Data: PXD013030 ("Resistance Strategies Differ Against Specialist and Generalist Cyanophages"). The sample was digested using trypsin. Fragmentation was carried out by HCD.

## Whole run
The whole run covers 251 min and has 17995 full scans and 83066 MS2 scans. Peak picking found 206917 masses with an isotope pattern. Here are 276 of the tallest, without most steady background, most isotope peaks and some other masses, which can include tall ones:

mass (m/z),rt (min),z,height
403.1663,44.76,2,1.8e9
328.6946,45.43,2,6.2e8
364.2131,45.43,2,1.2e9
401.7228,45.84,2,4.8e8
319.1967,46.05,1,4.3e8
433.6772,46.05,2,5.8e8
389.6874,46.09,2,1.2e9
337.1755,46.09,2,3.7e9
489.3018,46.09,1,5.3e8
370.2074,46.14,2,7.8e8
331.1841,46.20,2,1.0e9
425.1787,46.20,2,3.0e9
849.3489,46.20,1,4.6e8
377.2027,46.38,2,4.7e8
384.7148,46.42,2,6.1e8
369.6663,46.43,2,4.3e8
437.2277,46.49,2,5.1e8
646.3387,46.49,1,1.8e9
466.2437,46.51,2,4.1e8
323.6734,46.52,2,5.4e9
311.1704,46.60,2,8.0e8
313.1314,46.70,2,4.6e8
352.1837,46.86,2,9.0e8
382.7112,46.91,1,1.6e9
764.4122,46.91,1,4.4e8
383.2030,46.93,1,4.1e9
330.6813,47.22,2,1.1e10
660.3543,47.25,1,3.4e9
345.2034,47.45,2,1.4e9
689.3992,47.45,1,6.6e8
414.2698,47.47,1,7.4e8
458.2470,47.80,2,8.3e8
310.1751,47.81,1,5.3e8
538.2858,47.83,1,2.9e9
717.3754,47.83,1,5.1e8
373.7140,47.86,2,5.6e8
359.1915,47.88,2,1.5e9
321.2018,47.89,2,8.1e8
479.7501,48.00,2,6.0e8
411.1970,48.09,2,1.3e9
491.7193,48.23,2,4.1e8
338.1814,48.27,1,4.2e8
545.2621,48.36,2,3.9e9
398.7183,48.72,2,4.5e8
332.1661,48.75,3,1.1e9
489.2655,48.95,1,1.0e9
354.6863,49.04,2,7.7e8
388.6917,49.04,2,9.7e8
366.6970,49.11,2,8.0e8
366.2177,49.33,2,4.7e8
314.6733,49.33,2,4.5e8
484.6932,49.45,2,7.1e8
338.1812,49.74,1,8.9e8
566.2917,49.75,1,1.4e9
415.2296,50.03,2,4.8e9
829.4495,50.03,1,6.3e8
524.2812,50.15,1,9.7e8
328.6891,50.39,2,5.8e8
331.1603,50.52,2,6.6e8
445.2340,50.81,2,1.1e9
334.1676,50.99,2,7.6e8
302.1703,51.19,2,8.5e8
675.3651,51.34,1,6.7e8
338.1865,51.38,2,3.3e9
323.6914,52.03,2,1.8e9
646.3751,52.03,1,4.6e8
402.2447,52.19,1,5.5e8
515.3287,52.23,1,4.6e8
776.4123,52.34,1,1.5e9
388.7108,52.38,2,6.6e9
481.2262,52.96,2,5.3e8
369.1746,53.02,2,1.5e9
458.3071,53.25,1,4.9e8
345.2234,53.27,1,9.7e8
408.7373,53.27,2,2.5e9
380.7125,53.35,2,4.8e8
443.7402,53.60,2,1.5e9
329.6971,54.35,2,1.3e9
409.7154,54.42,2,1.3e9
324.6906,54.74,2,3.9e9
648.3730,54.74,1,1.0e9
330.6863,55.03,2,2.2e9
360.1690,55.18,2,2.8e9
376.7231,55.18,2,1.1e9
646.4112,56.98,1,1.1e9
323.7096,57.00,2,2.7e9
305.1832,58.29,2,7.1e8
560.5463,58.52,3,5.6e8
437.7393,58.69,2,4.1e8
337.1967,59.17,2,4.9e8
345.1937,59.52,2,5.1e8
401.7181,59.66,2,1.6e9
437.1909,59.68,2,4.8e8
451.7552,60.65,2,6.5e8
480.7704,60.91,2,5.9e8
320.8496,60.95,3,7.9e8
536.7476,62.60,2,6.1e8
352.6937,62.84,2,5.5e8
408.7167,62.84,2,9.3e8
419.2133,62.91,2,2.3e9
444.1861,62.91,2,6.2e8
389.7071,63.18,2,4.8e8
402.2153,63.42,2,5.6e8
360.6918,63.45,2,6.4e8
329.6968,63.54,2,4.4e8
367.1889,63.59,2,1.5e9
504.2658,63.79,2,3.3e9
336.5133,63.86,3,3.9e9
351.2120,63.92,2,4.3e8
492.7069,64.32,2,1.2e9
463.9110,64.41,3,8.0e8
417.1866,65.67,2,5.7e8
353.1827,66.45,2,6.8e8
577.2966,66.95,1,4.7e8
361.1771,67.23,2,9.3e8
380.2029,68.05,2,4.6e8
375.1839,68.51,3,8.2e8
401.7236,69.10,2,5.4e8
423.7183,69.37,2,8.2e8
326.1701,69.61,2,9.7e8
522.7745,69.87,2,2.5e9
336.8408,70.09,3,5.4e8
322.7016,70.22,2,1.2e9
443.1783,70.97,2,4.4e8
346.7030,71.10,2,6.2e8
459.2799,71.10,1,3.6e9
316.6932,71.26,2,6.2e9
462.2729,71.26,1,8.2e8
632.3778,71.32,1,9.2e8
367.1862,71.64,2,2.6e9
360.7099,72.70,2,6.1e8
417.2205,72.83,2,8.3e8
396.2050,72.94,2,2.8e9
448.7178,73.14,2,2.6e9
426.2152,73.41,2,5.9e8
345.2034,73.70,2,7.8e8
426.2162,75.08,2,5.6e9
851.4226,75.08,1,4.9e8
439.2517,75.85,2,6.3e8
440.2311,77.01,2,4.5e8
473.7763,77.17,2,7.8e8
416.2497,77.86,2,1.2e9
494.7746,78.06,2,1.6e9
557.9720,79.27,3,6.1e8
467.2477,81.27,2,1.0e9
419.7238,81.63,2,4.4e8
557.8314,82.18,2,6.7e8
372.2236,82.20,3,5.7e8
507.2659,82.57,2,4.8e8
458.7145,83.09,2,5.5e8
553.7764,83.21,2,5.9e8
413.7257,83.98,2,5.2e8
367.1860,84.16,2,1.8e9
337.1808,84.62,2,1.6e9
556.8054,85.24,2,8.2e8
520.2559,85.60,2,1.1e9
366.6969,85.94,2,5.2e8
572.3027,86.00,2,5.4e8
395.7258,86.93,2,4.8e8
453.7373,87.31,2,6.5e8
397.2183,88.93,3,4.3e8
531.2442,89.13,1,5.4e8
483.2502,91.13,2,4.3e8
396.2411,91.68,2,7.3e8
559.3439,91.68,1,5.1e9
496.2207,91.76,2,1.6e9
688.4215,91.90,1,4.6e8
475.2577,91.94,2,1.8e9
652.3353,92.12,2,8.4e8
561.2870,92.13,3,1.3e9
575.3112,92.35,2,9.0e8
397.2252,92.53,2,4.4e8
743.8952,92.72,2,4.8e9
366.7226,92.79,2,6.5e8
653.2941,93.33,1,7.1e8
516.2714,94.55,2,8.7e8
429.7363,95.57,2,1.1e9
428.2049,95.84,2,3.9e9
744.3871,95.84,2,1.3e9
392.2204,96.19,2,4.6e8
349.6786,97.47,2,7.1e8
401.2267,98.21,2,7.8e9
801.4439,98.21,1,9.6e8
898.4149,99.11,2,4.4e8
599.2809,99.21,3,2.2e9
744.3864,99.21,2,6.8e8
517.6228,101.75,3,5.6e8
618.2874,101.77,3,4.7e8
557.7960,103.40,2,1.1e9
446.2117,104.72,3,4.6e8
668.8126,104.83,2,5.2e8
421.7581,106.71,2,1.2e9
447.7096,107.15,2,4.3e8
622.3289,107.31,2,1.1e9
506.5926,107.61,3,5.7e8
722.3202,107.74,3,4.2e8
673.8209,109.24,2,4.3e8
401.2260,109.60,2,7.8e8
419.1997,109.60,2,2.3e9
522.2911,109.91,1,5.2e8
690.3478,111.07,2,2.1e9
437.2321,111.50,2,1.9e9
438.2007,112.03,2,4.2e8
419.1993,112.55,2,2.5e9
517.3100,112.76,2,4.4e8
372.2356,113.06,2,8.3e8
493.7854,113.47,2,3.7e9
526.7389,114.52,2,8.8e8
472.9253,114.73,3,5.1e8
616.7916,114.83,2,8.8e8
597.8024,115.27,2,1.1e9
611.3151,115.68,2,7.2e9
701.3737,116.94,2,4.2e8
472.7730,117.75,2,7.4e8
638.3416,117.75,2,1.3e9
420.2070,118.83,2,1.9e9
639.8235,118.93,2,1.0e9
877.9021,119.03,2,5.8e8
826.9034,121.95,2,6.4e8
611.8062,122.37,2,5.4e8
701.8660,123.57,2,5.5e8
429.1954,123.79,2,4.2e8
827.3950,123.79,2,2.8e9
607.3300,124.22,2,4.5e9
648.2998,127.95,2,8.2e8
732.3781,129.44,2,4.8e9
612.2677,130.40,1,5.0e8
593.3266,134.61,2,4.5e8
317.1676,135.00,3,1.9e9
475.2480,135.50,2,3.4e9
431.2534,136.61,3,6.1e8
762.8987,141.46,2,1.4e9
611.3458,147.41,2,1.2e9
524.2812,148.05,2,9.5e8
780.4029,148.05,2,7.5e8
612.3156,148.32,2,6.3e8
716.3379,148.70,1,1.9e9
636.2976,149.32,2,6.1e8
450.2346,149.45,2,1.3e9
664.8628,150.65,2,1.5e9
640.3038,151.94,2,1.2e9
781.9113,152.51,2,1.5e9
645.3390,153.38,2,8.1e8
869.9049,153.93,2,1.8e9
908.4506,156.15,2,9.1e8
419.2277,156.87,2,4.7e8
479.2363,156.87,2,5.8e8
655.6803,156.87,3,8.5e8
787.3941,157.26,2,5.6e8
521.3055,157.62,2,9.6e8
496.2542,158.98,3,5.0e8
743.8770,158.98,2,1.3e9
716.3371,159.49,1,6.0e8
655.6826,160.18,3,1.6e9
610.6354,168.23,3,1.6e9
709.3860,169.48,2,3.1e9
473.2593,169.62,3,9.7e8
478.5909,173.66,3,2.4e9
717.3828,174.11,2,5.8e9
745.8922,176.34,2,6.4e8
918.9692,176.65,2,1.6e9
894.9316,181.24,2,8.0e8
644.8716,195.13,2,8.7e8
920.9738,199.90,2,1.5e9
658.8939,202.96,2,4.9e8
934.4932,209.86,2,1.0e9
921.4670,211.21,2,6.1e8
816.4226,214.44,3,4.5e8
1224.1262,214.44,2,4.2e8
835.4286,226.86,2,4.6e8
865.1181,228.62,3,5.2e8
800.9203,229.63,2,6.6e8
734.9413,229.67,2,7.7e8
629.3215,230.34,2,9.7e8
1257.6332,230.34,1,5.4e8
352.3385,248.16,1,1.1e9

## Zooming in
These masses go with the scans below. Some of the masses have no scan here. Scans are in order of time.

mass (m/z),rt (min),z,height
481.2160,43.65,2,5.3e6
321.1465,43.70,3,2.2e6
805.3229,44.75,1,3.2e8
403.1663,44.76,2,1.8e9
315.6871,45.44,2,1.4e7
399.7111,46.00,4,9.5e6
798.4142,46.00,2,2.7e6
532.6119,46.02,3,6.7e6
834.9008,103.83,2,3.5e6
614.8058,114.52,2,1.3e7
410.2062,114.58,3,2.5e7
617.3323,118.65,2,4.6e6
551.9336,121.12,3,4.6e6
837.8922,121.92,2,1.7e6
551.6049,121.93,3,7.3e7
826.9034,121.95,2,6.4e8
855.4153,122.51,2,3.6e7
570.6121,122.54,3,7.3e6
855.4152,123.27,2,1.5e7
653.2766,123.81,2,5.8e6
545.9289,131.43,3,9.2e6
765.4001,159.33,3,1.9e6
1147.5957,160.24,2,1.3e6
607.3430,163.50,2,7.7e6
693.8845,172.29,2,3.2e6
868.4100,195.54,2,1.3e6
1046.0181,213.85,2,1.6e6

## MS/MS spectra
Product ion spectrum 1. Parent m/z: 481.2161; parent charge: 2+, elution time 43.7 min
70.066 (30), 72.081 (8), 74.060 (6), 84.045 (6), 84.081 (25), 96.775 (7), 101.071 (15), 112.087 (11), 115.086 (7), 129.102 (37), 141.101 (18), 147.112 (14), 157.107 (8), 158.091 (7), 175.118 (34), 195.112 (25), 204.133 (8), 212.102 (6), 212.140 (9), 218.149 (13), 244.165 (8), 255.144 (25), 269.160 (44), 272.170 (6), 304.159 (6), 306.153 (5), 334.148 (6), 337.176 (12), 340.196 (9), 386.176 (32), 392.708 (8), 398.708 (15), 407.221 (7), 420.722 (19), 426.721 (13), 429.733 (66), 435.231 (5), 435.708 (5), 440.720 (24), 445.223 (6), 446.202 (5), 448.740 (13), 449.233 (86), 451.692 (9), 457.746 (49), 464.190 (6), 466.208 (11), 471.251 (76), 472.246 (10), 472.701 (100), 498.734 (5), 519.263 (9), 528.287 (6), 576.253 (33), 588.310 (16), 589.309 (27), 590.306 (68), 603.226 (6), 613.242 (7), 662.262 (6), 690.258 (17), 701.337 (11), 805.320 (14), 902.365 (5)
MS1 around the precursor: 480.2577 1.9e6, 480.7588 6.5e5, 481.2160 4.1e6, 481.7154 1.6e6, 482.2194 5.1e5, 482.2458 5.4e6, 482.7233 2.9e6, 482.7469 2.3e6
Peptide call: RNDGC[+57.0215]SPR
Assignment confidence: 0.98
Annotation:
m/z 70.066: immonium P
m/z 112.087: immonium R-NH3
m/z 157.107: y1-H2O+
m/z 158.091: y1-NH3+
m/z 175.118: y1+
m/z 255.144: y2-NH3+
m/z 272.170: y2+
m/z 386.176: b3+
m/z 472.701: parent-NH3++
m/z 576.253: y5+
m/z 603.226: b5+
m/z 662.262: a6+
m/z 690.258: b6+
m/z 805.320: y7+

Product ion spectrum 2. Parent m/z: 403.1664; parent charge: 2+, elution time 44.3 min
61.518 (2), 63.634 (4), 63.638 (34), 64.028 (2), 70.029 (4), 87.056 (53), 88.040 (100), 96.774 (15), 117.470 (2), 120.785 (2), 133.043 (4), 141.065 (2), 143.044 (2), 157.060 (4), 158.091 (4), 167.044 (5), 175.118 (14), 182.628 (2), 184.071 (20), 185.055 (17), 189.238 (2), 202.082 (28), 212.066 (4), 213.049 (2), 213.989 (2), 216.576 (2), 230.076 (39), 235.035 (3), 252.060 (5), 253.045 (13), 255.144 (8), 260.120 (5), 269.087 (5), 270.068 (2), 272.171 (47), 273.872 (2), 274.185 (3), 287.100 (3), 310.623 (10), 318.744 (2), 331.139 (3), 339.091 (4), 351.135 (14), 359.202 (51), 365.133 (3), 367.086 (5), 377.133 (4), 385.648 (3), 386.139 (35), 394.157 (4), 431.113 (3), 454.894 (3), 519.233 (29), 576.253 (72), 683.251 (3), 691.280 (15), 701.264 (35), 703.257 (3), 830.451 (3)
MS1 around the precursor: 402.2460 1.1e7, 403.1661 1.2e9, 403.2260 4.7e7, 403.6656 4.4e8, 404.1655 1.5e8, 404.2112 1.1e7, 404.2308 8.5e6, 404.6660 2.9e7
Relative to scan 1, this peptide measures about 156.10 Da lighter. Recurring here: scan 1's y1+, y2+ and y5+. Shifted by that mass: scan 1's b3+ to 230.076 (b2+ here).
Peptide call: NDGC[+57.0215]SPR
Assignment confidence: 0.99
Annotation:
m/z 87.056: a1+
m/z 88.040: immonium D
m/z 133.043: immonium C(cam)
m/z 158.091: y1-NH3+
m/z 175.118: y1+
m/z 202.082: a2+
m/z 212.066: b2-H2O+
m/z 213.049: b2-NH3+
m/z 230.076: b2+
m/z 255.144: y2-NH3+
m/z 260.120: y4++
m/z 269.087: b3-H2O+
m/z 270.068: b3-NH3+
m/z 272.171: y2+
m/z 287.100: b3+
m/z 359.202: y3+
m/z 394.157: parent-H2O++
m/z 519.233: y4+
m/z 576.253: y5+
m/z 691.280: y6+

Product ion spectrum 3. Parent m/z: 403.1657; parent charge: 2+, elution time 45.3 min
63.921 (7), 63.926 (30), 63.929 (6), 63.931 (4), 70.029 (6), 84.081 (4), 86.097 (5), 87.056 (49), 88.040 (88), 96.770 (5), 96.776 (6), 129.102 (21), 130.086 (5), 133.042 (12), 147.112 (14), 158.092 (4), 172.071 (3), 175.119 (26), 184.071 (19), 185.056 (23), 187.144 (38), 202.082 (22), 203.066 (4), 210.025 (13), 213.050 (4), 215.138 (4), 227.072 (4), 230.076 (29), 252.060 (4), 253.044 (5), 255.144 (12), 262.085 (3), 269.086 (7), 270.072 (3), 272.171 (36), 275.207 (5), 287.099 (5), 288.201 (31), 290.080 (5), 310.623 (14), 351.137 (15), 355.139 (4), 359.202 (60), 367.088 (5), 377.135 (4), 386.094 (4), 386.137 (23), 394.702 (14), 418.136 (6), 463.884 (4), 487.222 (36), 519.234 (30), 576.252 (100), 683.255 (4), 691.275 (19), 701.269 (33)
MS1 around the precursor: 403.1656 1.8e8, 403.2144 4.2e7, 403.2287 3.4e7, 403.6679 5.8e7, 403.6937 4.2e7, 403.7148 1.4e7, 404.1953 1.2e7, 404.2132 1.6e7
Same precursor as scan 2. Shared peaks include scan 2's b2+, b3+, y1+, y2+, y3+, y4+, y5+ and y6+.
Peptide call: NDGC[+57.0215]SPR
Assignment confidence: 0.99
Annotation:
m/z 87.056: a1+
m/z 88.040: immonium D
m/z 133.042: immonium C(cam)
m/z 158.092: y1-NH3+
m/z 175.119: y1+
m/z 202.082: a2+
m/z 213.050: b2-NH3+
m/z 230.076: b2+
m/z 255.144: y2-NH3+
m/z 269.086: b3-H2O+
m/z 270.072: b3-NH3+
m/z 272.171: y2+
m/z 287.099: b3+
m/z 359.202: y3+
m/z 519.234: y4+
m/z 576.252: y5+
m/z 691.275: y6+

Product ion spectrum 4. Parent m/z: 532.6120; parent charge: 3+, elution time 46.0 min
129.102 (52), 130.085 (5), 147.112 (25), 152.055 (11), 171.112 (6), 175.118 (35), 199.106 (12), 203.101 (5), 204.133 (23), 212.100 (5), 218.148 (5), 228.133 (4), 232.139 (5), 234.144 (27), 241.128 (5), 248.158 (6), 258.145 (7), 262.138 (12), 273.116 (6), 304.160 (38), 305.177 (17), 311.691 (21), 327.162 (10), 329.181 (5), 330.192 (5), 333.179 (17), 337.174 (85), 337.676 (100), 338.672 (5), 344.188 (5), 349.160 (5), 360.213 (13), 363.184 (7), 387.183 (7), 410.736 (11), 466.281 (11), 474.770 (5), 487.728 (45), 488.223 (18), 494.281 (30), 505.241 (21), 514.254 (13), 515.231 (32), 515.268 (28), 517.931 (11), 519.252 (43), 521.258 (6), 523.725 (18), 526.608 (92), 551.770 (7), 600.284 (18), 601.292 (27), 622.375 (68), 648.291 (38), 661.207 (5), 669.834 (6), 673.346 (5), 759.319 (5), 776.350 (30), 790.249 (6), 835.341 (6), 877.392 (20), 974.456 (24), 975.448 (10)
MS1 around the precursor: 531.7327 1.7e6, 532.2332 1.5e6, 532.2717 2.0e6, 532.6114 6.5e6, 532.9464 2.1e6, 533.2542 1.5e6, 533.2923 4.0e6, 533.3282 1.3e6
Peptide call: TRHVKPTQEGETGR
Assignment confidence: 0.99
Annotation:
m/z 171.112: internal PT-CO
m/z 175.118: y1+
m/z 199.106: internal PT
m/z 232.139: y2+
m/z 241.128: b2-NH3+
m/z 311.691: b5++
m/z 327.162: internal PTQ
m/z 360.213: b6++
m/z 410.736: b7++
m/z 474.770: b8++
m/z 487.728: y9++
m/z 494.281: b4+
m/z 519.252: y5+
m/z 526.608: parent-H2O+++
m/z 551.770: y10++
m/z 622.375: b5+
m/z 648.291: y6+
m/z 669.834: y12++
m/z 759.319: y7-NH3+
m/z 776.350: y7+
m/z 877.392: y8+
m/z 974.456: y9+

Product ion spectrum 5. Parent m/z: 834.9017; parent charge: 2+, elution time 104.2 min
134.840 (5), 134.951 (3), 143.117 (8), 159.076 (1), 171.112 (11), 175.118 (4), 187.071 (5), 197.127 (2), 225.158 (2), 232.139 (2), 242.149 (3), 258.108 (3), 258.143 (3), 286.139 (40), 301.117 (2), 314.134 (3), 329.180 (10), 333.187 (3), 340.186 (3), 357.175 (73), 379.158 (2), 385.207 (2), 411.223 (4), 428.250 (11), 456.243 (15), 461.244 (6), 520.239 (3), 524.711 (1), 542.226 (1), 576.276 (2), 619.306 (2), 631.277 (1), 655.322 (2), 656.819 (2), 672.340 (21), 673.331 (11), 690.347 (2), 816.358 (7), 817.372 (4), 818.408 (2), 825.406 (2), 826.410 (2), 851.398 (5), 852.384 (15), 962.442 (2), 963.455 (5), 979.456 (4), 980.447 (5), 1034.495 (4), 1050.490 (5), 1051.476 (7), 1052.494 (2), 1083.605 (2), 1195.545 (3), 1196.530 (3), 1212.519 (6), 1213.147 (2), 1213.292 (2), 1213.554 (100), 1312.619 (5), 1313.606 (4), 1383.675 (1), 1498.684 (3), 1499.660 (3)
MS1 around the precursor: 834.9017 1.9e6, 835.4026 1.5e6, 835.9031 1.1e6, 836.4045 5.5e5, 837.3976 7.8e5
Peptide call: no peptide assigned

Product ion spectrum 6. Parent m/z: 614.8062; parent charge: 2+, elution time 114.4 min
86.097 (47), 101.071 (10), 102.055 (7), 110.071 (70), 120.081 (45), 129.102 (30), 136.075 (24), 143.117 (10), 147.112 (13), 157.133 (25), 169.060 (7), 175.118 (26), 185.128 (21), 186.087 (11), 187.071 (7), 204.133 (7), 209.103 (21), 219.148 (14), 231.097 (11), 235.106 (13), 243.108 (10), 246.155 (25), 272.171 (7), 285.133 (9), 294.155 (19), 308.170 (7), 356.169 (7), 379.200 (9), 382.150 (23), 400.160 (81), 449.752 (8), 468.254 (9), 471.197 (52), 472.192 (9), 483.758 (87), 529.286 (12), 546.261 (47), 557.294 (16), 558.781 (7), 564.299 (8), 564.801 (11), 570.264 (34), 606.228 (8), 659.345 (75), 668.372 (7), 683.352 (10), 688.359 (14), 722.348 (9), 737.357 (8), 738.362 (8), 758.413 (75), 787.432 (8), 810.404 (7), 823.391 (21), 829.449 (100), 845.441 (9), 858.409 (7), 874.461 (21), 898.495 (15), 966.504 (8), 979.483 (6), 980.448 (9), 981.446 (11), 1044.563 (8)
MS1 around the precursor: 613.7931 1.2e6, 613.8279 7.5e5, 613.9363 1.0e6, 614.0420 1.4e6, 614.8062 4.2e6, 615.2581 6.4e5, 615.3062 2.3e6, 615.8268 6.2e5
Peptide call: DFHAVIGNEAR
Assignment confidence: 0.99
Annotation:
m/z 86.097: immonium L/I
m/z 102.055: immonium E
m/z 110.071: immonium H
m/z 120.081: immonium F
m/z 175.118: y1+
m/z 209.103: internal HA
m/z 235.106: a2+
m/z 246.155: y2+
m/z 285.133: internal FH
m/z 308.170: internal HAV
m/z 356.169: internal FHA
m/z 382.150: b3-H2O+
m/z 400.160: b3+
m/z 471.197: b4+
m/z 483.758: y9++
m/z 546.261: y5+
m/z 557.294: y10++
m/z 570.264: b5+
m/z 659.345: y6+
m/z 683.352: b6+
m/z 758.413: y7+
m/z 829.449: y8+
m/z 966.504: y9+

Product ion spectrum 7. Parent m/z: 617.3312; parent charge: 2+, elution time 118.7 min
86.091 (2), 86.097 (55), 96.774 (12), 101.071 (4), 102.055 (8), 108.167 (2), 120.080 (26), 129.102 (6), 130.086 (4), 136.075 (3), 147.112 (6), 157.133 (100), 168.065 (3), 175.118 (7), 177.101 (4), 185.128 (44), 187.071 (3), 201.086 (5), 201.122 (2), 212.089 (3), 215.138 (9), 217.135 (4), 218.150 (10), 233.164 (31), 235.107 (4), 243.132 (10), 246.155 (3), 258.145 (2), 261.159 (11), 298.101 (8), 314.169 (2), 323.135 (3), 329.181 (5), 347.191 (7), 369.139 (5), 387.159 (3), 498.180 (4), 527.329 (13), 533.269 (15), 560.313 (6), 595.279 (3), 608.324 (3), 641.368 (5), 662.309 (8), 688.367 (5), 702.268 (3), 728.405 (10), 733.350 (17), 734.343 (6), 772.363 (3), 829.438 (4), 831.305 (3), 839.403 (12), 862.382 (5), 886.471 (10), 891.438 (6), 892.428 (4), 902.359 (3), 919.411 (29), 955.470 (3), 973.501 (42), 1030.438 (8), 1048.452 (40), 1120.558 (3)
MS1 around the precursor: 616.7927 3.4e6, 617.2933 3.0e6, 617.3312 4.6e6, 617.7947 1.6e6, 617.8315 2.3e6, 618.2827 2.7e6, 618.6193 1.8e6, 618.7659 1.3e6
Peptide call: LFSGTSNPALAR
Assignment confidence: 0.99
Annotation:
m/z 86.097: immonium L/I
m/z 120.080: immonium F
m/z 175.118: y1+
m/z 233.164: a2+
m/z 246.155: y2+
m/z 261.159: b2+
m/z 527.329: y5+
m/z 608.324: parent-H2O++
m/z 641.368: y6+
m/z 728.405: y7+
m/z 886.471: y9+
m/z 973.501: y10+
m/z 1120.558: y11+
Probable second peptide in the scan: AIEGEAEWEAK, 2+, precursor 616.79. Ions: y1+ 147.112, b2+ 185.128, y2+ 218.150, b3+ 314.169, y3+ 347.191, y4+ 533.269, y5+ 662.309, y6+ 733.350, y8+ 919.411, y9+ 1048.452

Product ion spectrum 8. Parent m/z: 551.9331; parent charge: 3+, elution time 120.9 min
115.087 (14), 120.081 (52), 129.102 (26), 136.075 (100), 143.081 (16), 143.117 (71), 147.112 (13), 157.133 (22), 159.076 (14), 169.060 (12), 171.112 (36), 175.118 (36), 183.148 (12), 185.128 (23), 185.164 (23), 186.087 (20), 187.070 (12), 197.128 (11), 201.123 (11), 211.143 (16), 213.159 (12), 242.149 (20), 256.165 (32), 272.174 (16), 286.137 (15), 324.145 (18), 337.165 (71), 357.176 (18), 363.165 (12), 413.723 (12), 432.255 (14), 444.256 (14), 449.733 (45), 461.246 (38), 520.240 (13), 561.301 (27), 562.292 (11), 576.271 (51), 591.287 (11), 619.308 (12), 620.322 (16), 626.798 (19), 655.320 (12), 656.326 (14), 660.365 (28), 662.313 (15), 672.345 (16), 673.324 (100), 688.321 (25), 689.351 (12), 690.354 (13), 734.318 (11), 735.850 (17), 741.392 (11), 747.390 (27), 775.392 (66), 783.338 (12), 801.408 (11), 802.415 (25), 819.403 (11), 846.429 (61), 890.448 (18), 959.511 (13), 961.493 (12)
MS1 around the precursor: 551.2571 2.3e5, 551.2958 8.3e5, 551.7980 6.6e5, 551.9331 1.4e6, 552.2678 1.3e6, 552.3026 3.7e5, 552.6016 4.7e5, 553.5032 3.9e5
Peptide call: AVDAVYAQYPN[+0.9840]GATGR
Assignment confidence: 0.99
Annotation:
m/z 136.075: immonium Y
m/z 143.117: a2+
m/z 171.112: b2+
m/z 175.118: y1+
m/z 286.137: b3+
m/z 337.165: y7++
m/z 357.176: b4+
m/z 363.165: internal YAQ
m/z 461.246: y5+
m/z 576.271: y6+
m/z 619.308: b6+
m/z 655.320: y7-H2O+
m/z 673.324: y7+

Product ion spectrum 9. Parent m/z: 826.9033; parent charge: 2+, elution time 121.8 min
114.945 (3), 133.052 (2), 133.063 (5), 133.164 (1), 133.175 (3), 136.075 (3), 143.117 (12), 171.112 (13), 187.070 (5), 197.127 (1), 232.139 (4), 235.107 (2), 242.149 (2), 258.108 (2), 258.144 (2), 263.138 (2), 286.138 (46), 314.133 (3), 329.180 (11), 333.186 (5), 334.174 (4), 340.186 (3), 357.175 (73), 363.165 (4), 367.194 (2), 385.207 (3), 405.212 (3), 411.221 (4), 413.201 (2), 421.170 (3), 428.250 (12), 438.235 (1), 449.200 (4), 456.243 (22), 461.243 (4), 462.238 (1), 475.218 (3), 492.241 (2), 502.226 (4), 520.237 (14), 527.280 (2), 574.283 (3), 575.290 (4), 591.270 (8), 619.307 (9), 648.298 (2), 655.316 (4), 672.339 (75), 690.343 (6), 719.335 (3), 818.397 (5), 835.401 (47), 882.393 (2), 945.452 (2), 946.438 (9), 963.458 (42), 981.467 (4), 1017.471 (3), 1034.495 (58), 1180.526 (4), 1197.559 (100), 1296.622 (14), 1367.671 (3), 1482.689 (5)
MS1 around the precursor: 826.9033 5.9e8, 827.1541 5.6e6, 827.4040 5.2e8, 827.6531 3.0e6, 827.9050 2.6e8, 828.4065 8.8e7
Relative to scan 8, the neutral mass is about 0.99 Da lighter. The peaks in common include scan 8's b2+, b3+, b4+, b6+ and y5+. Shifted by that mass: that scan's y6+ to 575.290, y7+ to 672.339.
Peptide call: AVDAVYAQYPNGATGR
Assignment confidence: 0.99
Annotation:
m/z 136.075: immonium Y
m/z 143.117: a2+
m/z 171.112: b2+
m/z 187.070: internal DA
m/z 232.139: y2+
m/z 235.107: internal YA
m/z 258.144: a3+
m/z 263.138: internal VY
m/z 286.138: b3+
m/z 329.180: a4+
m/z 333.186: y3+
m/z 334.174: internal AVY
m/z 357.175: b4+
m/z 363.165: internal YAQ
m/z 385.207: internal VDAV
m/z 405.212: internal AVYA
m/z 428.250: a5+
m/z 438.235: b5-H2O+
m/z 449.200: internal DAVY
m/z 456.243: b5+
m/z 461.243: y5+
m/z 575.290: y6+
m/z 619.307: b6+
m/z 655.316: y7-NH3+
m/z 672.339: y7+
m/z 690.343: b7+
m/z 818.397: b8+
m/z 835.401: y8+
m/z 945.452: y9-H2O+
m/z 946.438: y9-NH3+
m/z 963.458: y9+
m/z 981.467: b9+
m/z 1017.471: y10-NH3+
m/z 1034.495: y10+
m/z 1180.526: y11-NH3+
m/z 1197.559: y11+
m/z 1296.622: y12+
m/z 1367.671: y13+
m/z 1482.689: y14+

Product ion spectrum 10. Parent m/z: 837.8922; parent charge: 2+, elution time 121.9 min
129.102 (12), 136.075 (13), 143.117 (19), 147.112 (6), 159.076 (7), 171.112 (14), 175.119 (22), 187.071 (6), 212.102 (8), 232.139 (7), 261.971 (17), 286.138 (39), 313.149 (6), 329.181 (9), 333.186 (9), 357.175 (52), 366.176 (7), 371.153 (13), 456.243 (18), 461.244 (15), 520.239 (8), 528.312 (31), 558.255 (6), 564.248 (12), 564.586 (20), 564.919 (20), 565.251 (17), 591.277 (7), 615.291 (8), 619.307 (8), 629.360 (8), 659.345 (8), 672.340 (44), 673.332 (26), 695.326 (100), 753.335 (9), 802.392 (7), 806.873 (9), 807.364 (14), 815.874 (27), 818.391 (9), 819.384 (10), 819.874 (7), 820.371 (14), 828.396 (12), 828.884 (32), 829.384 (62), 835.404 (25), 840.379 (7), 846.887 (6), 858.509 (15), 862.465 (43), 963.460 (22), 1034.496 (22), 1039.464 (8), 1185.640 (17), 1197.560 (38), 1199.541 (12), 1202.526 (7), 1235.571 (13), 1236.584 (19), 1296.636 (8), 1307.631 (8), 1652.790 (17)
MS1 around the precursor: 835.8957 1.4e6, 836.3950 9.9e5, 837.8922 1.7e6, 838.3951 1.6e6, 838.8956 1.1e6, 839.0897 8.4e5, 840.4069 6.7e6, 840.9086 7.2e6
Peptide call: not identified

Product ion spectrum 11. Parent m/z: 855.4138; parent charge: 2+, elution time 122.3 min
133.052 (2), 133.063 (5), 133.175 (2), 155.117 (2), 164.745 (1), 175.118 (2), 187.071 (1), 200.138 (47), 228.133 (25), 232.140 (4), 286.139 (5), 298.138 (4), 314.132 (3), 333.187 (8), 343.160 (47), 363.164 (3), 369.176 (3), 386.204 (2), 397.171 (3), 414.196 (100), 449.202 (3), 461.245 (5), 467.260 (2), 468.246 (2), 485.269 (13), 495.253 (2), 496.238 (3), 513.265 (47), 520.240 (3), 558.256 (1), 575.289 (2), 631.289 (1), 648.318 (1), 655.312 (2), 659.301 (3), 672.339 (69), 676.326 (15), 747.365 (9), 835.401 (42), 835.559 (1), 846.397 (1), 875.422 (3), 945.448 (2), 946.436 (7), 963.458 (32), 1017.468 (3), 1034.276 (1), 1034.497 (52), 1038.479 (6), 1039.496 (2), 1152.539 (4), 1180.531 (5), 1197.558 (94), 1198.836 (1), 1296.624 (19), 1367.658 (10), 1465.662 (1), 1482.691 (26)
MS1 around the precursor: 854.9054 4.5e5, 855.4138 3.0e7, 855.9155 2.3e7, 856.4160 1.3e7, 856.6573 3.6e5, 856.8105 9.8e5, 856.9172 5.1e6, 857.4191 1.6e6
Compared with scan 9, this peptide measures about 57.02 Da heavier. Shared peaks include that scan's y7+, y8+, y9+, y10+, y11+, y12+, y13+ and y14+. Moved by the same mass: scan 9's b2+ to 228.133, b3+ to 343.160, b4+ to 414.196, b5+ to 513.265, b6+ to 676.326.
Peptide call: [+57.0215]-AVDAVYAQYPNGATGR
Assignment confidence: 0.65
Annotation:
m/z 175.118: y1+
m/z 187.071: internal DA
m/z 200.138: a2+
m/z 228.133: b2+
m/z 232.140: y2+
m/z 286.139: internal VDA
m/z 333.187: y3+
m/z 343.160: b3+
m/z 363.164: internal YAQ
m/z 386.204: a4+
m/z 414.196: b4+
m/z 449.202: internal DAVY
m/z 461.245: y5+
m/z 485.269: a5+
m/z 495.253: b5-H2O+
m/z 513.265: b5+
m/z 558.256: y6-NH3+
m/z 575.289: y6+
m/z 655.312: y7-NH3+
m/z 672.339: y7+
m/z 676.326: b6+
m/z 747.365: b7+
m/z 835.401: y8+
m/z 875.422: b8+
m/z 945.448: y9-H2O+
m/z 946.436: y9-NH3+
m/z 963.458: y9+
m/z 1017.468: y10-NH3+
m/z 1034.497: y10+
m/z 1038.479: b9+
m/z 1180.531: y11-NH3+
m/z 1197.558: y11+
m/z 1296.624: y12+
m/z 1367.658: y13+
m/z 1465.662: y14-NH3+
m/z 1482.691: y14+

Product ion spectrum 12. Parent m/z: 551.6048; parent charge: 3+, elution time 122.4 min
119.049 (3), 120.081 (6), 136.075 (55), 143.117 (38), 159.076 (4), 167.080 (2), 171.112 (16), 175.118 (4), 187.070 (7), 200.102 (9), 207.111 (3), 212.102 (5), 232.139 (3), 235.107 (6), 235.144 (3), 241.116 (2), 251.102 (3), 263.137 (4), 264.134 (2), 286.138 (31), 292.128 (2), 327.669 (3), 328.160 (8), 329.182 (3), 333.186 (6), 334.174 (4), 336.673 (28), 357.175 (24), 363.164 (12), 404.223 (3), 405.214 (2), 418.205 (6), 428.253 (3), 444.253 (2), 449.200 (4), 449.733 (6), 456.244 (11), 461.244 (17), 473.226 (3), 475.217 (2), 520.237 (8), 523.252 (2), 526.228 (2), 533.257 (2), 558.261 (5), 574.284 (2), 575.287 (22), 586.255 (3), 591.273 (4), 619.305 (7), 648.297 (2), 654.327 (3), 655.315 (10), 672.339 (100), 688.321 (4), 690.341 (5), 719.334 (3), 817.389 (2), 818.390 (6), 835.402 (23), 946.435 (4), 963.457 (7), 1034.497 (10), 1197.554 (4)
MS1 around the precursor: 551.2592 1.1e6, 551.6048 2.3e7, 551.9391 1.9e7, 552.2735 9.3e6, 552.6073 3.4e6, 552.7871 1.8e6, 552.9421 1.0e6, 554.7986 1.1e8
The same neutral mass as scan 9, at another charge. Recurring here: scan 9's y3+, y5+, y6+, y7+, y8+, y9+, y10+ and y11+.
Peptide call: AVDAVYAQYPNGATGR
Assignment confidence: 0.99
Annotation:
m/z 136.075: immonium Y
m/z 143.117: a2+
m/z 159.076: internal TG
m/z 171.112: b2+
m/z 175.118: y1+
m/z 187.070: internal DA
m/z 200.102: internal AQ
m/z 207.111: internal YA-CO
m/z 212.102: internal PN
m/z 232.139: y2+
m/z 235.107: internal YA
m/z 235.144: internal VY-CO
m/z 263.137: internal VY
m/z 264.134: internal QY-CO
m/z 286.138: b3+
m/z 292.128: internal QY
m/z 327.669: y7-H2O++
m/z 328.160: y7-NH3++
m/z 329.182: a4+
m/z 333.186: y3+
m/z 334.174: internal AVY
m/z 336.673: y7++
m/z 357.175: b4+
m/z 363.164: internal YAQ
m/z 404.223: y4+
m/z 405.214: internal AVYA
m/z 418.205: y8++
m/z 449.200: internal DAVY
m/z 456.244: b5+
m/z 461.244: y5+
m/z 473.226: y9-H2O++
m/z 526.228: internal YAQY
m/z 558.261: y6-NH3+
m/z 575.287: y6+
m/z 619.305: b6+
m/z 654.327: y7-H2O+
m/z 655.315: y7-NH3+
m/z 672.339: y7+
m/z 690.341: b7+
m/z 817.389: y8-H2O+
m/z 835.402: y8+
m/z 946.435: y9-NH3+
m/z 963.457: y9+
m/z 1034.497: y10+
m/z 1197.554: y11+

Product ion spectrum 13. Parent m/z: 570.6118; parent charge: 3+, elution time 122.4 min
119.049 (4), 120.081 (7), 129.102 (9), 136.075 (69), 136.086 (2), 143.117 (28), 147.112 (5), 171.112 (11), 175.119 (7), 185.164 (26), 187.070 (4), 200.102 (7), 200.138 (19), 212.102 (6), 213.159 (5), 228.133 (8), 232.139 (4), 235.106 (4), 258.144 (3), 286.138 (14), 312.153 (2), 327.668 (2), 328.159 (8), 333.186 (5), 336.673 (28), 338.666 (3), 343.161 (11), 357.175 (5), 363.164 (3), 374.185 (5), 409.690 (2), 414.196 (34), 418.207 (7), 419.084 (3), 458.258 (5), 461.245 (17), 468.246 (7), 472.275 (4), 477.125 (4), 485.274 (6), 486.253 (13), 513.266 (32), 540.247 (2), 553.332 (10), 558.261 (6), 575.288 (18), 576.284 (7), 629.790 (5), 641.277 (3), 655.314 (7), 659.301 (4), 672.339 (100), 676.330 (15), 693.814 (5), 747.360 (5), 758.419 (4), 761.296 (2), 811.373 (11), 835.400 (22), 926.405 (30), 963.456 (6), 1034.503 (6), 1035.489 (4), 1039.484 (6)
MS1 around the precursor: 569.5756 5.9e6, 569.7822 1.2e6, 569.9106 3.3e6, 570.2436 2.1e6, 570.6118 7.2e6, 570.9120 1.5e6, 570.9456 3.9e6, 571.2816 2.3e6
Relative to scan 12, the neutral mass is about 57.02 Da heavier. The peaks in common include scan 12's y5+, y6+, y7+, y7++, y8+, y8++, y9+ and y10+. Moved by the same mass: that scan's b2+ to 228.133, b3+ to 343.161, b4+ to 414.196, b5+ to 513.266, b6+ to 676.330.
Peptide call: [+57.0215]-AVDAVYAQYPNGATGR
Assignment confidence: 0.60
Other possibilities: AVD[+57.0215]AVYAQYPNGATGR (prob. 0.05)
These differ only in where the modification sits.
Annotation (best match):
m/z 136.075: immonium Y
m/z 143.117: internal AV-CO
m/z 171.112: internal AV
m/z 175.119: y1+
m/z 187.070: internal DA
m/z 200.102: internal AQ
m/z 200.138: a2+
m/z 212.102: internal PN
m/z 228.133: b2+
m/z 232.139: y2+
m/z 235.106: internal YA
m/z 286.138: internal VDA
m/z 327.668: y7-H2O++
m/z 328.159: y7-NH3++
m/z 333.186: y3+
m/z 336.673: y7++
m/z 343.161: b3+
m/z 363.164: internal YAQ
m/z 409.690: y8-NH3++
m/z 414.196: b4+
m/z 418.207: y8++
m/z 461.245: y5+
m/z 513.266: b5+
m/z 558.261: y6-NH3+
m/z 575.288: y6+
m/z 655.314: y7-NH3+
m/z 672.339: y7+
m/z 676.330: b6+
m/z 747.360: b7+
m/z 835.400: y8+
m/z 963.456: y9+
m/z 1034.503: y10+

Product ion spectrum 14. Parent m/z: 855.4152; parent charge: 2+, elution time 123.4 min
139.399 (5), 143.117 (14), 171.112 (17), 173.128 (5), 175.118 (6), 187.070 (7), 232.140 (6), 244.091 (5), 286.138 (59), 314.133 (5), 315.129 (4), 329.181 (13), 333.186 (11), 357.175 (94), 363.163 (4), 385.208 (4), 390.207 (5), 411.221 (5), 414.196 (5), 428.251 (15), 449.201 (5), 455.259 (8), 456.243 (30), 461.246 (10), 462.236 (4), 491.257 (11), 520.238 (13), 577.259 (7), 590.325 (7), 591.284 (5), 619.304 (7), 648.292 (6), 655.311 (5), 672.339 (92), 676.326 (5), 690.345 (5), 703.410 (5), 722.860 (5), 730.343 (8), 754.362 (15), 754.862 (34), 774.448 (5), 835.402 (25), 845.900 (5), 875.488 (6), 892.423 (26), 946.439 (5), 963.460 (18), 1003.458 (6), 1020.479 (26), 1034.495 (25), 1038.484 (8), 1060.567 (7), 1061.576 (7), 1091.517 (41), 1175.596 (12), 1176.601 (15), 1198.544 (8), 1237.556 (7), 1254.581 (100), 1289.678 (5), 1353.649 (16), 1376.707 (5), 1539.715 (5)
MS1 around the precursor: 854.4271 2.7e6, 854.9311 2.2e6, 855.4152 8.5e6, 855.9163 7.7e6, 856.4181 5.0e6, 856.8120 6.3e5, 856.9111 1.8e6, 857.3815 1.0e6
Peptide call: unidentified

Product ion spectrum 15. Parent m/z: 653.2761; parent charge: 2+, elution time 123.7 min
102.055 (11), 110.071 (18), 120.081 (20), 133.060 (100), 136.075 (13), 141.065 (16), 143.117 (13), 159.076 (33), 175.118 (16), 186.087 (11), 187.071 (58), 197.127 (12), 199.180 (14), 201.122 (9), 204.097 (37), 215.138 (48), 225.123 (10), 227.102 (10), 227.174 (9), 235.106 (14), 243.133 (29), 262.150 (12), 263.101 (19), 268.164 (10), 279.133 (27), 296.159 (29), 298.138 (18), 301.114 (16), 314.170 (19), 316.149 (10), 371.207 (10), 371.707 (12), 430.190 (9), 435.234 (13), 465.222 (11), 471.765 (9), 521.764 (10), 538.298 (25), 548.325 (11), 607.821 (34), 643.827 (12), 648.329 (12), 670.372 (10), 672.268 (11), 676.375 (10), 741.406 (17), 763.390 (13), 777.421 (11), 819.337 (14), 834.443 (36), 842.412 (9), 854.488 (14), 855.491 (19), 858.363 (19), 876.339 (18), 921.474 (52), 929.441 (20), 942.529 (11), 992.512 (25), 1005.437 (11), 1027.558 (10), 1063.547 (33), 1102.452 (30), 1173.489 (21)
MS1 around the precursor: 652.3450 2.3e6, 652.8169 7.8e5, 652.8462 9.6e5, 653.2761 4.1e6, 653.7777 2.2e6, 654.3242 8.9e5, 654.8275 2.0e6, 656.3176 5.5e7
Peptide call: GENFSHFGPEAN
Assignment confidence: 0.99
Annotation:
m/z 102.055: immonium E
m/z 110.071: immonium H
m/z 120.081: immonium F
m/z 133.060: y1+
m/z 159.076: a2+
m/z 186.087: y2-H2O+
m/z 187.071: b2+
m/z 204.097: y2+
m/z 298.138: internal PEA
m/z 301.114: b3+
m/z 430.190: y4+
m/z 672.268: b6+
m/z 819.337: b7+
m/z 858.363: y8+
m/z 1005.437: y9+
m/z 1102.452: b10+
m/z 1173.489: b11+

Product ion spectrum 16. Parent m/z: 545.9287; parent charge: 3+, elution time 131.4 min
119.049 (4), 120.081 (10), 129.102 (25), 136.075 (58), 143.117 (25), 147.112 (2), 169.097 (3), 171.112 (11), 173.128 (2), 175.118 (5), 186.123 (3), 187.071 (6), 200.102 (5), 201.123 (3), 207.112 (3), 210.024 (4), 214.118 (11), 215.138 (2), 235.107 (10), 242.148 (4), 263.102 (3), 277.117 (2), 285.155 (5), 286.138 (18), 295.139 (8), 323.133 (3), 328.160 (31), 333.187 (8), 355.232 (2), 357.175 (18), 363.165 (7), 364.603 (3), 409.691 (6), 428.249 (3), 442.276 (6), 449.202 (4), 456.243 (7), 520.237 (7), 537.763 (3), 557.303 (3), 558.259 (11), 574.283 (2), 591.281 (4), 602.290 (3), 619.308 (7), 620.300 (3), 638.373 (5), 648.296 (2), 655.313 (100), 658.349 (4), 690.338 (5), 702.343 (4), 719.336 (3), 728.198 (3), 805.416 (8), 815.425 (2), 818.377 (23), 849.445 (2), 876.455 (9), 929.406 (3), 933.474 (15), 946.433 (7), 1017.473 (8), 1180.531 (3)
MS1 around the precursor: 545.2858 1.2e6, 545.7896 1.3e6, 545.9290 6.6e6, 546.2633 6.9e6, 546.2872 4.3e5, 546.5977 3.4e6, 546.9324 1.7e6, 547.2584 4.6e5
Against scan 9, the neutral mass is about 17.03 Da lighter. Shared peaks include scan 9's b2+, b3+, b4+, b5+, b6+, b7+ and y3+. Moved by the same mass: scan 9's y6+ to 558.259, y7+ to 655.313, y8+ to 818.377, y9+ to 946.433, y10+ to 1017.473.
Peptide call: AVDAVYAQYPN[-17.0265]GATGR
Assignment confidence: 0.70
Annotation:
m/z 136.075: immonium Y
m/z 143.117: a2+
m/z 171.112: b2+
m/z 175.118: y1+
m/z 187.071: internal DA
m/z 200.102: internal AQ
m/z 207.112: internal YA-CO
m/z 235.107: internal YA
m/z 286.138: b3+
m/z 323.133: internal PN[-17.0265]GA
m/z 328.160: y7++
m/z 333.187: y3+
m/z 357.175: b4+
m/z 363.165: internal YAQ
m/z 409.691: y8++
m/z 428.249: a5+
m/z 449.202: internal DAVY
m/z 456.243: b5+
m/z 558.259: y6+
m/z 619.308: b6+
m/z 655.313: y7+
m/z 690.338: b7+
m/z 818.377: y8+
m/z 929.406: y9-NH3+
m/z 946.433: y9+
m/z 1017.473: y10+
m/z 1180.531: y11+

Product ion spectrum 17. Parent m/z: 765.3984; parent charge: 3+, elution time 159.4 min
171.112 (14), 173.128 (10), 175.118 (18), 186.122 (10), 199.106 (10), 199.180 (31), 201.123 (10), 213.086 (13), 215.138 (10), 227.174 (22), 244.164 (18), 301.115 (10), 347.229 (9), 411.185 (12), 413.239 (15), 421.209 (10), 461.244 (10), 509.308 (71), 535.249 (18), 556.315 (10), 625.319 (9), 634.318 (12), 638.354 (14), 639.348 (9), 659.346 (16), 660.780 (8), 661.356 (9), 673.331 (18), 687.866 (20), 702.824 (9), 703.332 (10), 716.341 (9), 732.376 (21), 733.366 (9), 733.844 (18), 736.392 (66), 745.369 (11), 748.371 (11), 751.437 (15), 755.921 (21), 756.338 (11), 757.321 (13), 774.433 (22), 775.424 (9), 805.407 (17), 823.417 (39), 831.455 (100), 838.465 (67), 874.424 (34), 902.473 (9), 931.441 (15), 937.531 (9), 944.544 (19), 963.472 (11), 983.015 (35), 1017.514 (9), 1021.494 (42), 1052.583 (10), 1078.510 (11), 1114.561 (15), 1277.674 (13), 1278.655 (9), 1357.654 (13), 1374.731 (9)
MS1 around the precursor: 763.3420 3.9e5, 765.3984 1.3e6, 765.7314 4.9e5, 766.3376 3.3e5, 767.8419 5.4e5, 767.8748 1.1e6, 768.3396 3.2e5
Peptide call: LIADPDPTPPPENVSLEPPAPK
Assignment confidence: 0.99
Annotation:
m/z 171.112: internal PT-CO
m/z 173.128: internal SL-CO
m/z 199.106: internal PT
m/z 199.180: a2+
m/z 201.123: internal SL
m/z 213.086: internal DP
m/z 227.174: b2+
m/z 244.164: y2+
m/z 411.185: internal PDPT
m/z 413.239: b4+
m/z 421.209: internal PPPE
m/z 509.308: y5+
m/z 535.249: internal PPPEN
m/z 625.319: b6+
m/z 634.318: internal PPPENV
m/z 638.354: y6+
m/z 639.348: y12++
m/z 687.866: y13++
m/z 736.392: y14++
m/z 751.437: y7+
m/z 805.407: b8-H2O+
m/z 823.417: b8+
m/z 838.465: y8+
m/z 902.473: b9-H2O+
m/z 937.531: y9+
m/z 1017.514: b10+
m/z 1114.561: b11+
m/z 1277.674: y12+
m/z 1357.654: b13+
m/z 1374.731: y13+

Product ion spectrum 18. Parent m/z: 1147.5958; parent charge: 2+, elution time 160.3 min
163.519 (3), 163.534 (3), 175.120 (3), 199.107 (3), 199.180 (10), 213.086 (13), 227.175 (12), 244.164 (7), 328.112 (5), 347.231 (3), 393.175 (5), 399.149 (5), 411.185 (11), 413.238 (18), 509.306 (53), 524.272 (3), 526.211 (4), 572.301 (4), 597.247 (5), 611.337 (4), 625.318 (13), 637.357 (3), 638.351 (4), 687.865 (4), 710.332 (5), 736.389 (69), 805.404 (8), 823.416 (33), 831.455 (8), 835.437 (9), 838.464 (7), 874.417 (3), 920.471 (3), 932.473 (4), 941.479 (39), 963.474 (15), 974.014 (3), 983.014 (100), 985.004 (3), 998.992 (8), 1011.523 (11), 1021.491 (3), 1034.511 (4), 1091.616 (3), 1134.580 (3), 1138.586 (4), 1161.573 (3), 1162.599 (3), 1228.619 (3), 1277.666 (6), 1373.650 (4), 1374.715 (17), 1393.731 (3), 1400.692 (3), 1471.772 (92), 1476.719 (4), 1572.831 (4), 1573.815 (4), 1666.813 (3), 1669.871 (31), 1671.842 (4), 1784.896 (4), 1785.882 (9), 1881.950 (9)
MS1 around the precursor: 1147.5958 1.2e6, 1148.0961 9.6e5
The same neutral mass as scan 17, in a different charge state. Recurring here: that scan's y2+, y5+, y6+, y8+, y12+, y13+, y13++ and y14++.
Peptide call: LIADPDPTPPPENVSLEPPAPK
Assignment confidence: 0.99
Annotation:
m/z 199.107: internal PT
m/z 199.180: a2+
m/z 213.086: internal DP
m/z 227.175: b2+
m/z 244.164: y2+
m/z 328.112: internal DPD
m/z 399.149: internal ADPD
m/z 411.185: internal PDPT
m/z 413.238: b4+
m/z 509.306: y5+
m/z 625.318: b6+
m/z 638.351: y6+
m/z 687.865: y13++
m/z 736.389: y14++
m/z 805.404: b8-H2O+
m/z 823.416: b8+
m/z 835.437: y16++
m/z 838.464: y8+
m/z 920.471: b9+
m/z 932.473: y18-H2O++
m/z 941.479: y18++
m/z 998.992: y19++
m/z 1034.511: y20++
m/z 1138.586: parent-H2O++
m/z 1162.599: y11-H2O+
m/z 1277.666: y12+
m/z 1374.715: y13+
m/z 1471.772: y14+
m/z 1572.831: y15+
m/z 1669.871: y16+
m/z 1784.896: y17+
m/z 1785.882: b17+
m/z 1881.950: y18+

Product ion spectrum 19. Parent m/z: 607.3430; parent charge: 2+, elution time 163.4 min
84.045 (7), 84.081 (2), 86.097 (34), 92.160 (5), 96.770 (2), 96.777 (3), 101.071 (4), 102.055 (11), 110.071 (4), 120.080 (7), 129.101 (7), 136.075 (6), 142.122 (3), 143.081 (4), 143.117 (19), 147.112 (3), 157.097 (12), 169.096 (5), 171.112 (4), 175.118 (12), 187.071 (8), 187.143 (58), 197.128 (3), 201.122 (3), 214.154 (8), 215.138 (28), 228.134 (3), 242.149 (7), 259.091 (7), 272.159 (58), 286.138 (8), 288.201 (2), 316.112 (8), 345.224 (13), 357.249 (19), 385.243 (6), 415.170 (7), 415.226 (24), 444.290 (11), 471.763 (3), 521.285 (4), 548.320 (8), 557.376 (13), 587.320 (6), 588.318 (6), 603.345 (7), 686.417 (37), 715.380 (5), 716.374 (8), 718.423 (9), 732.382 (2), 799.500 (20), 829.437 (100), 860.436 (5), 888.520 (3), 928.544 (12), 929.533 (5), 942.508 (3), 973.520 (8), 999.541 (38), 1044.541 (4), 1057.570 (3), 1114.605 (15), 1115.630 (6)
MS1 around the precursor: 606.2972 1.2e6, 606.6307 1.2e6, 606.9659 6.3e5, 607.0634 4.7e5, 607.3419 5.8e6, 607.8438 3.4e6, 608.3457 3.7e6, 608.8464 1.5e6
Peptide call: TLGLPEEIVSR
Assignment confidence: 0.95
Annotation:
m/z 84.045: immonium E-H2O
m/z 86.097: immonium L/I
m/z 102.055: immonium E
m/z 143.117: internal LG-CO
m/z 171.112: internal LG
m/z 175.118: y1+
m/z 187.143: a2+
m/z 197.128: b2-H2O+
m/z 215.138: b2+
m/z 259.091: internal EE
m/z 272.159: b3+
m/z 357.249: a4+
m/z 385.243: b4+
m/z 415.226: y7++
m/z 471.763: y8++
m/z 603.345: y5+
m/z 732.382: y6+
m/z 829.437: y7+
m/z 999.541: y9+
Probable second peptide in the scan: VGEELEIVGIR, 2+, precursor 607.34. Ions: b2+ 157.097, b3+ 286.138, y2+ 288.201, y3+ 345.224, y4+ 444.290, y5+ 557.376, y6+ 686.417, y7+ 799.500, y8+ 928.544, y10+ 1114.605

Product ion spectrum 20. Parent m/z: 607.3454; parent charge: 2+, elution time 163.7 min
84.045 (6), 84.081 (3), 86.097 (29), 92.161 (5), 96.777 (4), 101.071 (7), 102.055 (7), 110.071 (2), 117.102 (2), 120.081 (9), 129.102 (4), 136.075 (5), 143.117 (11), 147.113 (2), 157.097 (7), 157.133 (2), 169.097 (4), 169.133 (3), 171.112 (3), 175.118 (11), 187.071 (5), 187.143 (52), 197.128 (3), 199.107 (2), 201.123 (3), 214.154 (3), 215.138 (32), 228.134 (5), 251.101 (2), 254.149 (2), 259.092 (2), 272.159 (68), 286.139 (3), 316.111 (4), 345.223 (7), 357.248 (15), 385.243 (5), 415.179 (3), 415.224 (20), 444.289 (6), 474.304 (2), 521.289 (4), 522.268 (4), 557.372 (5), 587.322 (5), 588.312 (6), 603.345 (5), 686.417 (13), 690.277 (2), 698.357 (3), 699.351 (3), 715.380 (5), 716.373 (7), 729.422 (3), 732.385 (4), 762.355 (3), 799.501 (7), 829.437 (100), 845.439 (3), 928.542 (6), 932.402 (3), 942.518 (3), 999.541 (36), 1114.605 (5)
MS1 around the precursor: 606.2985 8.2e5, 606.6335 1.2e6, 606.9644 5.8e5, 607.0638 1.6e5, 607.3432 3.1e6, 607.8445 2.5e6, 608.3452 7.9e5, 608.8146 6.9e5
Same precursor as scan 19 and at about the same time. Recurring here: that scan's b3+, b4+, y1+, y5+, y6+, y7+, y7++ and y9+.
Peptide call: TLGLPEEIVSR
Assignment confidence: 0.90
Annotation:
m/z 84.045: immonium E-H2O
m/z 86.097: immonium L/I
m/z 102.055: immonium E
m/z 143.117: internal LG-CO
m/z 171.112: internal LG
m/z 175.118: y1+
m/z 187.143: a2+
m/z 197.128: b2-H2O+
m/z 215.138: b2+
m/z 254.149: b3-H2O+
m/z 259.092: internal EE
m/z 272.159: b3+
m/z 357.248: a4+
m/z 385.243: b4+
m/z 415.224: y7++
m/z 474.304: y4+
m/z 603.345: y5+
m/z 732.385: y6+
m/z 829.437: y7+
m/z 942.518: y8+
m/z 999.541: y9+

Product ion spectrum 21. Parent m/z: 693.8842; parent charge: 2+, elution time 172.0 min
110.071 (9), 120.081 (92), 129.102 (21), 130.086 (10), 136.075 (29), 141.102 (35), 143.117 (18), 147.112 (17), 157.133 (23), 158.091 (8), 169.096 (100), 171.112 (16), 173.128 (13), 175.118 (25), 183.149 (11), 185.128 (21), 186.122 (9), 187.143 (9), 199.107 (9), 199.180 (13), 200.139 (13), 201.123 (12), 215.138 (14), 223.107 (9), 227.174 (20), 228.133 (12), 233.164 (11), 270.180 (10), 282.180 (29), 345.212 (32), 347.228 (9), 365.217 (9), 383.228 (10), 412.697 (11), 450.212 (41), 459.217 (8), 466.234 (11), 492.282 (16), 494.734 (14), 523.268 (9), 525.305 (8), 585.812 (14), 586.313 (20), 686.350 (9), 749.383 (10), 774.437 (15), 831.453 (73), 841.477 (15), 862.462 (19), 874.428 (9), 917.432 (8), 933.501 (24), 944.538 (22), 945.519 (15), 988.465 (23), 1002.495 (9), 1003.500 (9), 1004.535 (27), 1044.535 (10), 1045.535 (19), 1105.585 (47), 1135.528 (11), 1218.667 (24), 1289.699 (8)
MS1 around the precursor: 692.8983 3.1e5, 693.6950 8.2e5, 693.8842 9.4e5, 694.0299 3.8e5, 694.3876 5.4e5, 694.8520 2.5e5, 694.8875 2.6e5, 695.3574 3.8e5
Peptide call: PAITAALQEFPTK
Assignment confidence: 0.99
Annotation:
m/z 120.081: immonium F
m/z 129.102: y1-H2O+
m/z 130.086: y1-NH3+
m/z 141.102: a2+
m/z 147.112: y1+
m/z 157.133: internal AI-CO
m/z 169.096: b2+
m/z 171.112: internal PT-CO
m/z 185.128: internal AI
m/z 187.143: internal IT-CO
m/z 199.107: internal PT
m/z 215.138: internal IT
m/z 282.180: b3+
m/z 345.212: y3+
m/z 365.217: b4-H2O+
m/z 383.228: b4+
m/z 492.282: y4+
m/z 525.305: b6+
m/z 749.383: y6+
m/z 862.462: y7+
m/z 933.501: y8+
m/z 1004.535: y9+
m/z 1105.585: y10+
m/z 1218.667: y11+
m/z 1289.699: y12+

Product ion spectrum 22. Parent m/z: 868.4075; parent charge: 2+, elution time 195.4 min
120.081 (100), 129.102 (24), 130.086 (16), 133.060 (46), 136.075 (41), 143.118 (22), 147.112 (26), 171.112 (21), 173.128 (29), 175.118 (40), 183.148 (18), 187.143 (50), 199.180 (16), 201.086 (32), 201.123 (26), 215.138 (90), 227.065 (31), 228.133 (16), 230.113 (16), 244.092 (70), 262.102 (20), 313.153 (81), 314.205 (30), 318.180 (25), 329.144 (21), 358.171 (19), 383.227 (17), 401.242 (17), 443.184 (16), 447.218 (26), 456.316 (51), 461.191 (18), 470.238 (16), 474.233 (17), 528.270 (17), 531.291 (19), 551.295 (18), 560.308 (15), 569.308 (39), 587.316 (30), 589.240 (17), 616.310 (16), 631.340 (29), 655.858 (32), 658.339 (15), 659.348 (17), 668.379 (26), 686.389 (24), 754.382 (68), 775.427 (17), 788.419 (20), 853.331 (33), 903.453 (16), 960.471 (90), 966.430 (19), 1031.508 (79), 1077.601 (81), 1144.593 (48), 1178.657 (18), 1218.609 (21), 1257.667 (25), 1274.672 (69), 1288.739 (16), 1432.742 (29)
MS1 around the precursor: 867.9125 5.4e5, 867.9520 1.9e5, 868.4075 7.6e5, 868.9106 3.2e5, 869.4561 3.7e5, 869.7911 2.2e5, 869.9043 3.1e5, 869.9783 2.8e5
Peptide call: TLVSWVC[+57.0215]AQTQQAEN isolated at M+1
Assignment confidence: 0.98
Annotation:
m/z 133.060: y1+
m/z 187.143: a2+
m/z 215.138: b2+
m/z 244.092: y2-H2O+
m/z 262.102: y2+
m/z 314.205: b3+
m/z 329.144: internal QAE
m/z 358.171: internal QTQ
m/z 383.227: b4-H2O+
m/z 401.242: b4+
m/z 443.184: y4-H2O+
m/z 461.191: y4+
m/z 569.308: b5-H2O+
m/z 587.316: b5+
m/z 668.379: b6-H2O+
m/z 686.389: b6+

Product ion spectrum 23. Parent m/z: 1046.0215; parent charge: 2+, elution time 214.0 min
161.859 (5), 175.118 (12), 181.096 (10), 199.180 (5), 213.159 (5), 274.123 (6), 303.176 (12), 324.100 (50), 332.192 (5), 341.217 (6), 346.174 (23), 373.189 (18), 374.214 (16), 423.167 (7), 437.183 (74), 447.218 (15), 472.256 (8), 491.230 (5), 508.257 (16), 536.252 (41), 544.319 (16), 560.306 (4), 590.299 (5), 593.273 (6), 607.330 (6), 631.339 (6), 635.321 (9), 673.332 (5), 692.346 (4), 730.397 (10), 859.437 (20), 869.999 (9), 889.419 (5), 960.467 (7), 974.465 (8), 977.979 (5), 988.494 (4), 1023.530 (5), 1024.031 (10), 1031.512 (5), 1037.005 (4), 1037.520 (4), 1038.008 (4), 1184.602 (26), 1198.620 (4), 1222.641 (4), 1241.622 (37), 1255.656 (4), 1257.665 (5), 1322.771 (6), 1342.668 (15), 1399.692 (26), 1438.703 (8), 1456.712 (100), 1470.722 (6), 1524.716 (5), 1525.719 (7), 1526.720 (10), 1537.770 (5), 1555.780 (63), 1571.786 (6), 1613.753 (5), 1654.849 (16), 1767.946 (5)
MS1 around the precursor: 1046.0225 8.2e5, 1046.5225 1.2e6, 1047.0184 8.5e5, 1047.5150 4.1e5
Peptide call: YC[+57.0215]LVVGGTGPLDEWGIAGAR
Assignment confidence: 0.99
Annotation:
m/z 175.118: y1+
m/z 213.159: internal LV
m/z 274.123: internal C[+57.0215]L
m/z 303.176: y3+
m/z 324.100: b2+
m/z 373.189: internal C[+57.0215]LV
m/z 374.214: y4+
m/z 437.183: b3+
m/z 472.256: internal C[+57.0215]LVV
m/z 508.257: a4+
m/z 536.252: b4+
m/z 544.319: y6+
m/z 607.330: a5+
m/z 635.321: b5+
m/z 692.346: b6+
m/z 730.397: y7+
m/z 859.437: y8+
m/z 889.419: b9-H2O+
m/z 974.465: y9+
m/z 1037.005: parent-H2O++
m/z 1184.602: y11+
m/z 1241.622: y12+
m/z 1342.668: y13+
m/z 1399.692: y14+
m/z 1438.703: y15-H2O+
m/z 1456.712: y15+
m/z 1537.770: y16-H2O+
m/z 1555.780: y16+
m/z 1654.849: y17+
m/z 1767.946: y18+

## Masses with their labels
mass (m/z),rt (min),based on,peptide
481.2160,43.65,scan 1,RNDGC[+57.0215]SPR
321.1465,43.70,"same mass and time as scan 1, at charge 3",RNDGC[+57.0215]SPR
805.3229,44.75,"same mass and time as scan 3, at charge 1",NDGC[+57.0215]SPR
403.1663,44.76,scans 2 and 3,NDGC[+57.0215]SPR
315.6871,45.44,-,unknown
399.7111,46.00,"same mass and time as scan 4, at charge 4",TRHVKPTQEGETGR
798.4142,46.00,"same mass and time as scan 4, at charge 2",TRHVKPTQEGETGR
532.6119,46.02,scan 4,TRHVKPTQEGETGR
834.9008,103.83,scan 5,unknown
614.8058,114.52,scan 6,DFHAVIGNEAR
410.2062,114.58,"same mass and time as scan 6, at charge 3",DFHAVIGNEAR
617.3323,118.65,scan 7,LFSGTSNPALAR
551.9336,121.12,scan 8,AVDAVYAQYPN[+0.9840]GATGR
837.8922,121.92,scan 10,unknown
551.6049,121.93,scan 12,AVDAVYAQYPNGATGR
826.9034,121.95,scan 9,AVDAVYAQYPNGATGR
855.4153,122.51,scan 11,[+57.0215]-AVDAVYAQYPNGATGR (uncertain)
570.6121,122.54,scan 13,[+57.0215]-AVDAVYAQYPNGATGR (uncertain)
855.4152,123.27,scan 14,unknown
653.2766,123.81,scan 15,GENFSHFGPEAN
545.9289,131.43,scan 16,AVDAVYAQYPN[-17.0265]GATGR (uncertain)
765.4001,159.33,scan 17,LIADPDPTPPPENVSLEPPAPK
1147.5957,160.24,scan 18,LIADPDPTPPPENVSLEPPAPK
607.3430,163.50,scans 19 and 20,TLGLPEEIVSR
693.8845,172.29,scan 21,PAITAALQEFPTK
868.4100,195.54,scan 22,TLVSWVC[+57.0215]AQTQQAEN isolated at M+1
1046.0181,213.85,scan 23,YC[+57.0215]LVVGGTGPLDEWGIAGAR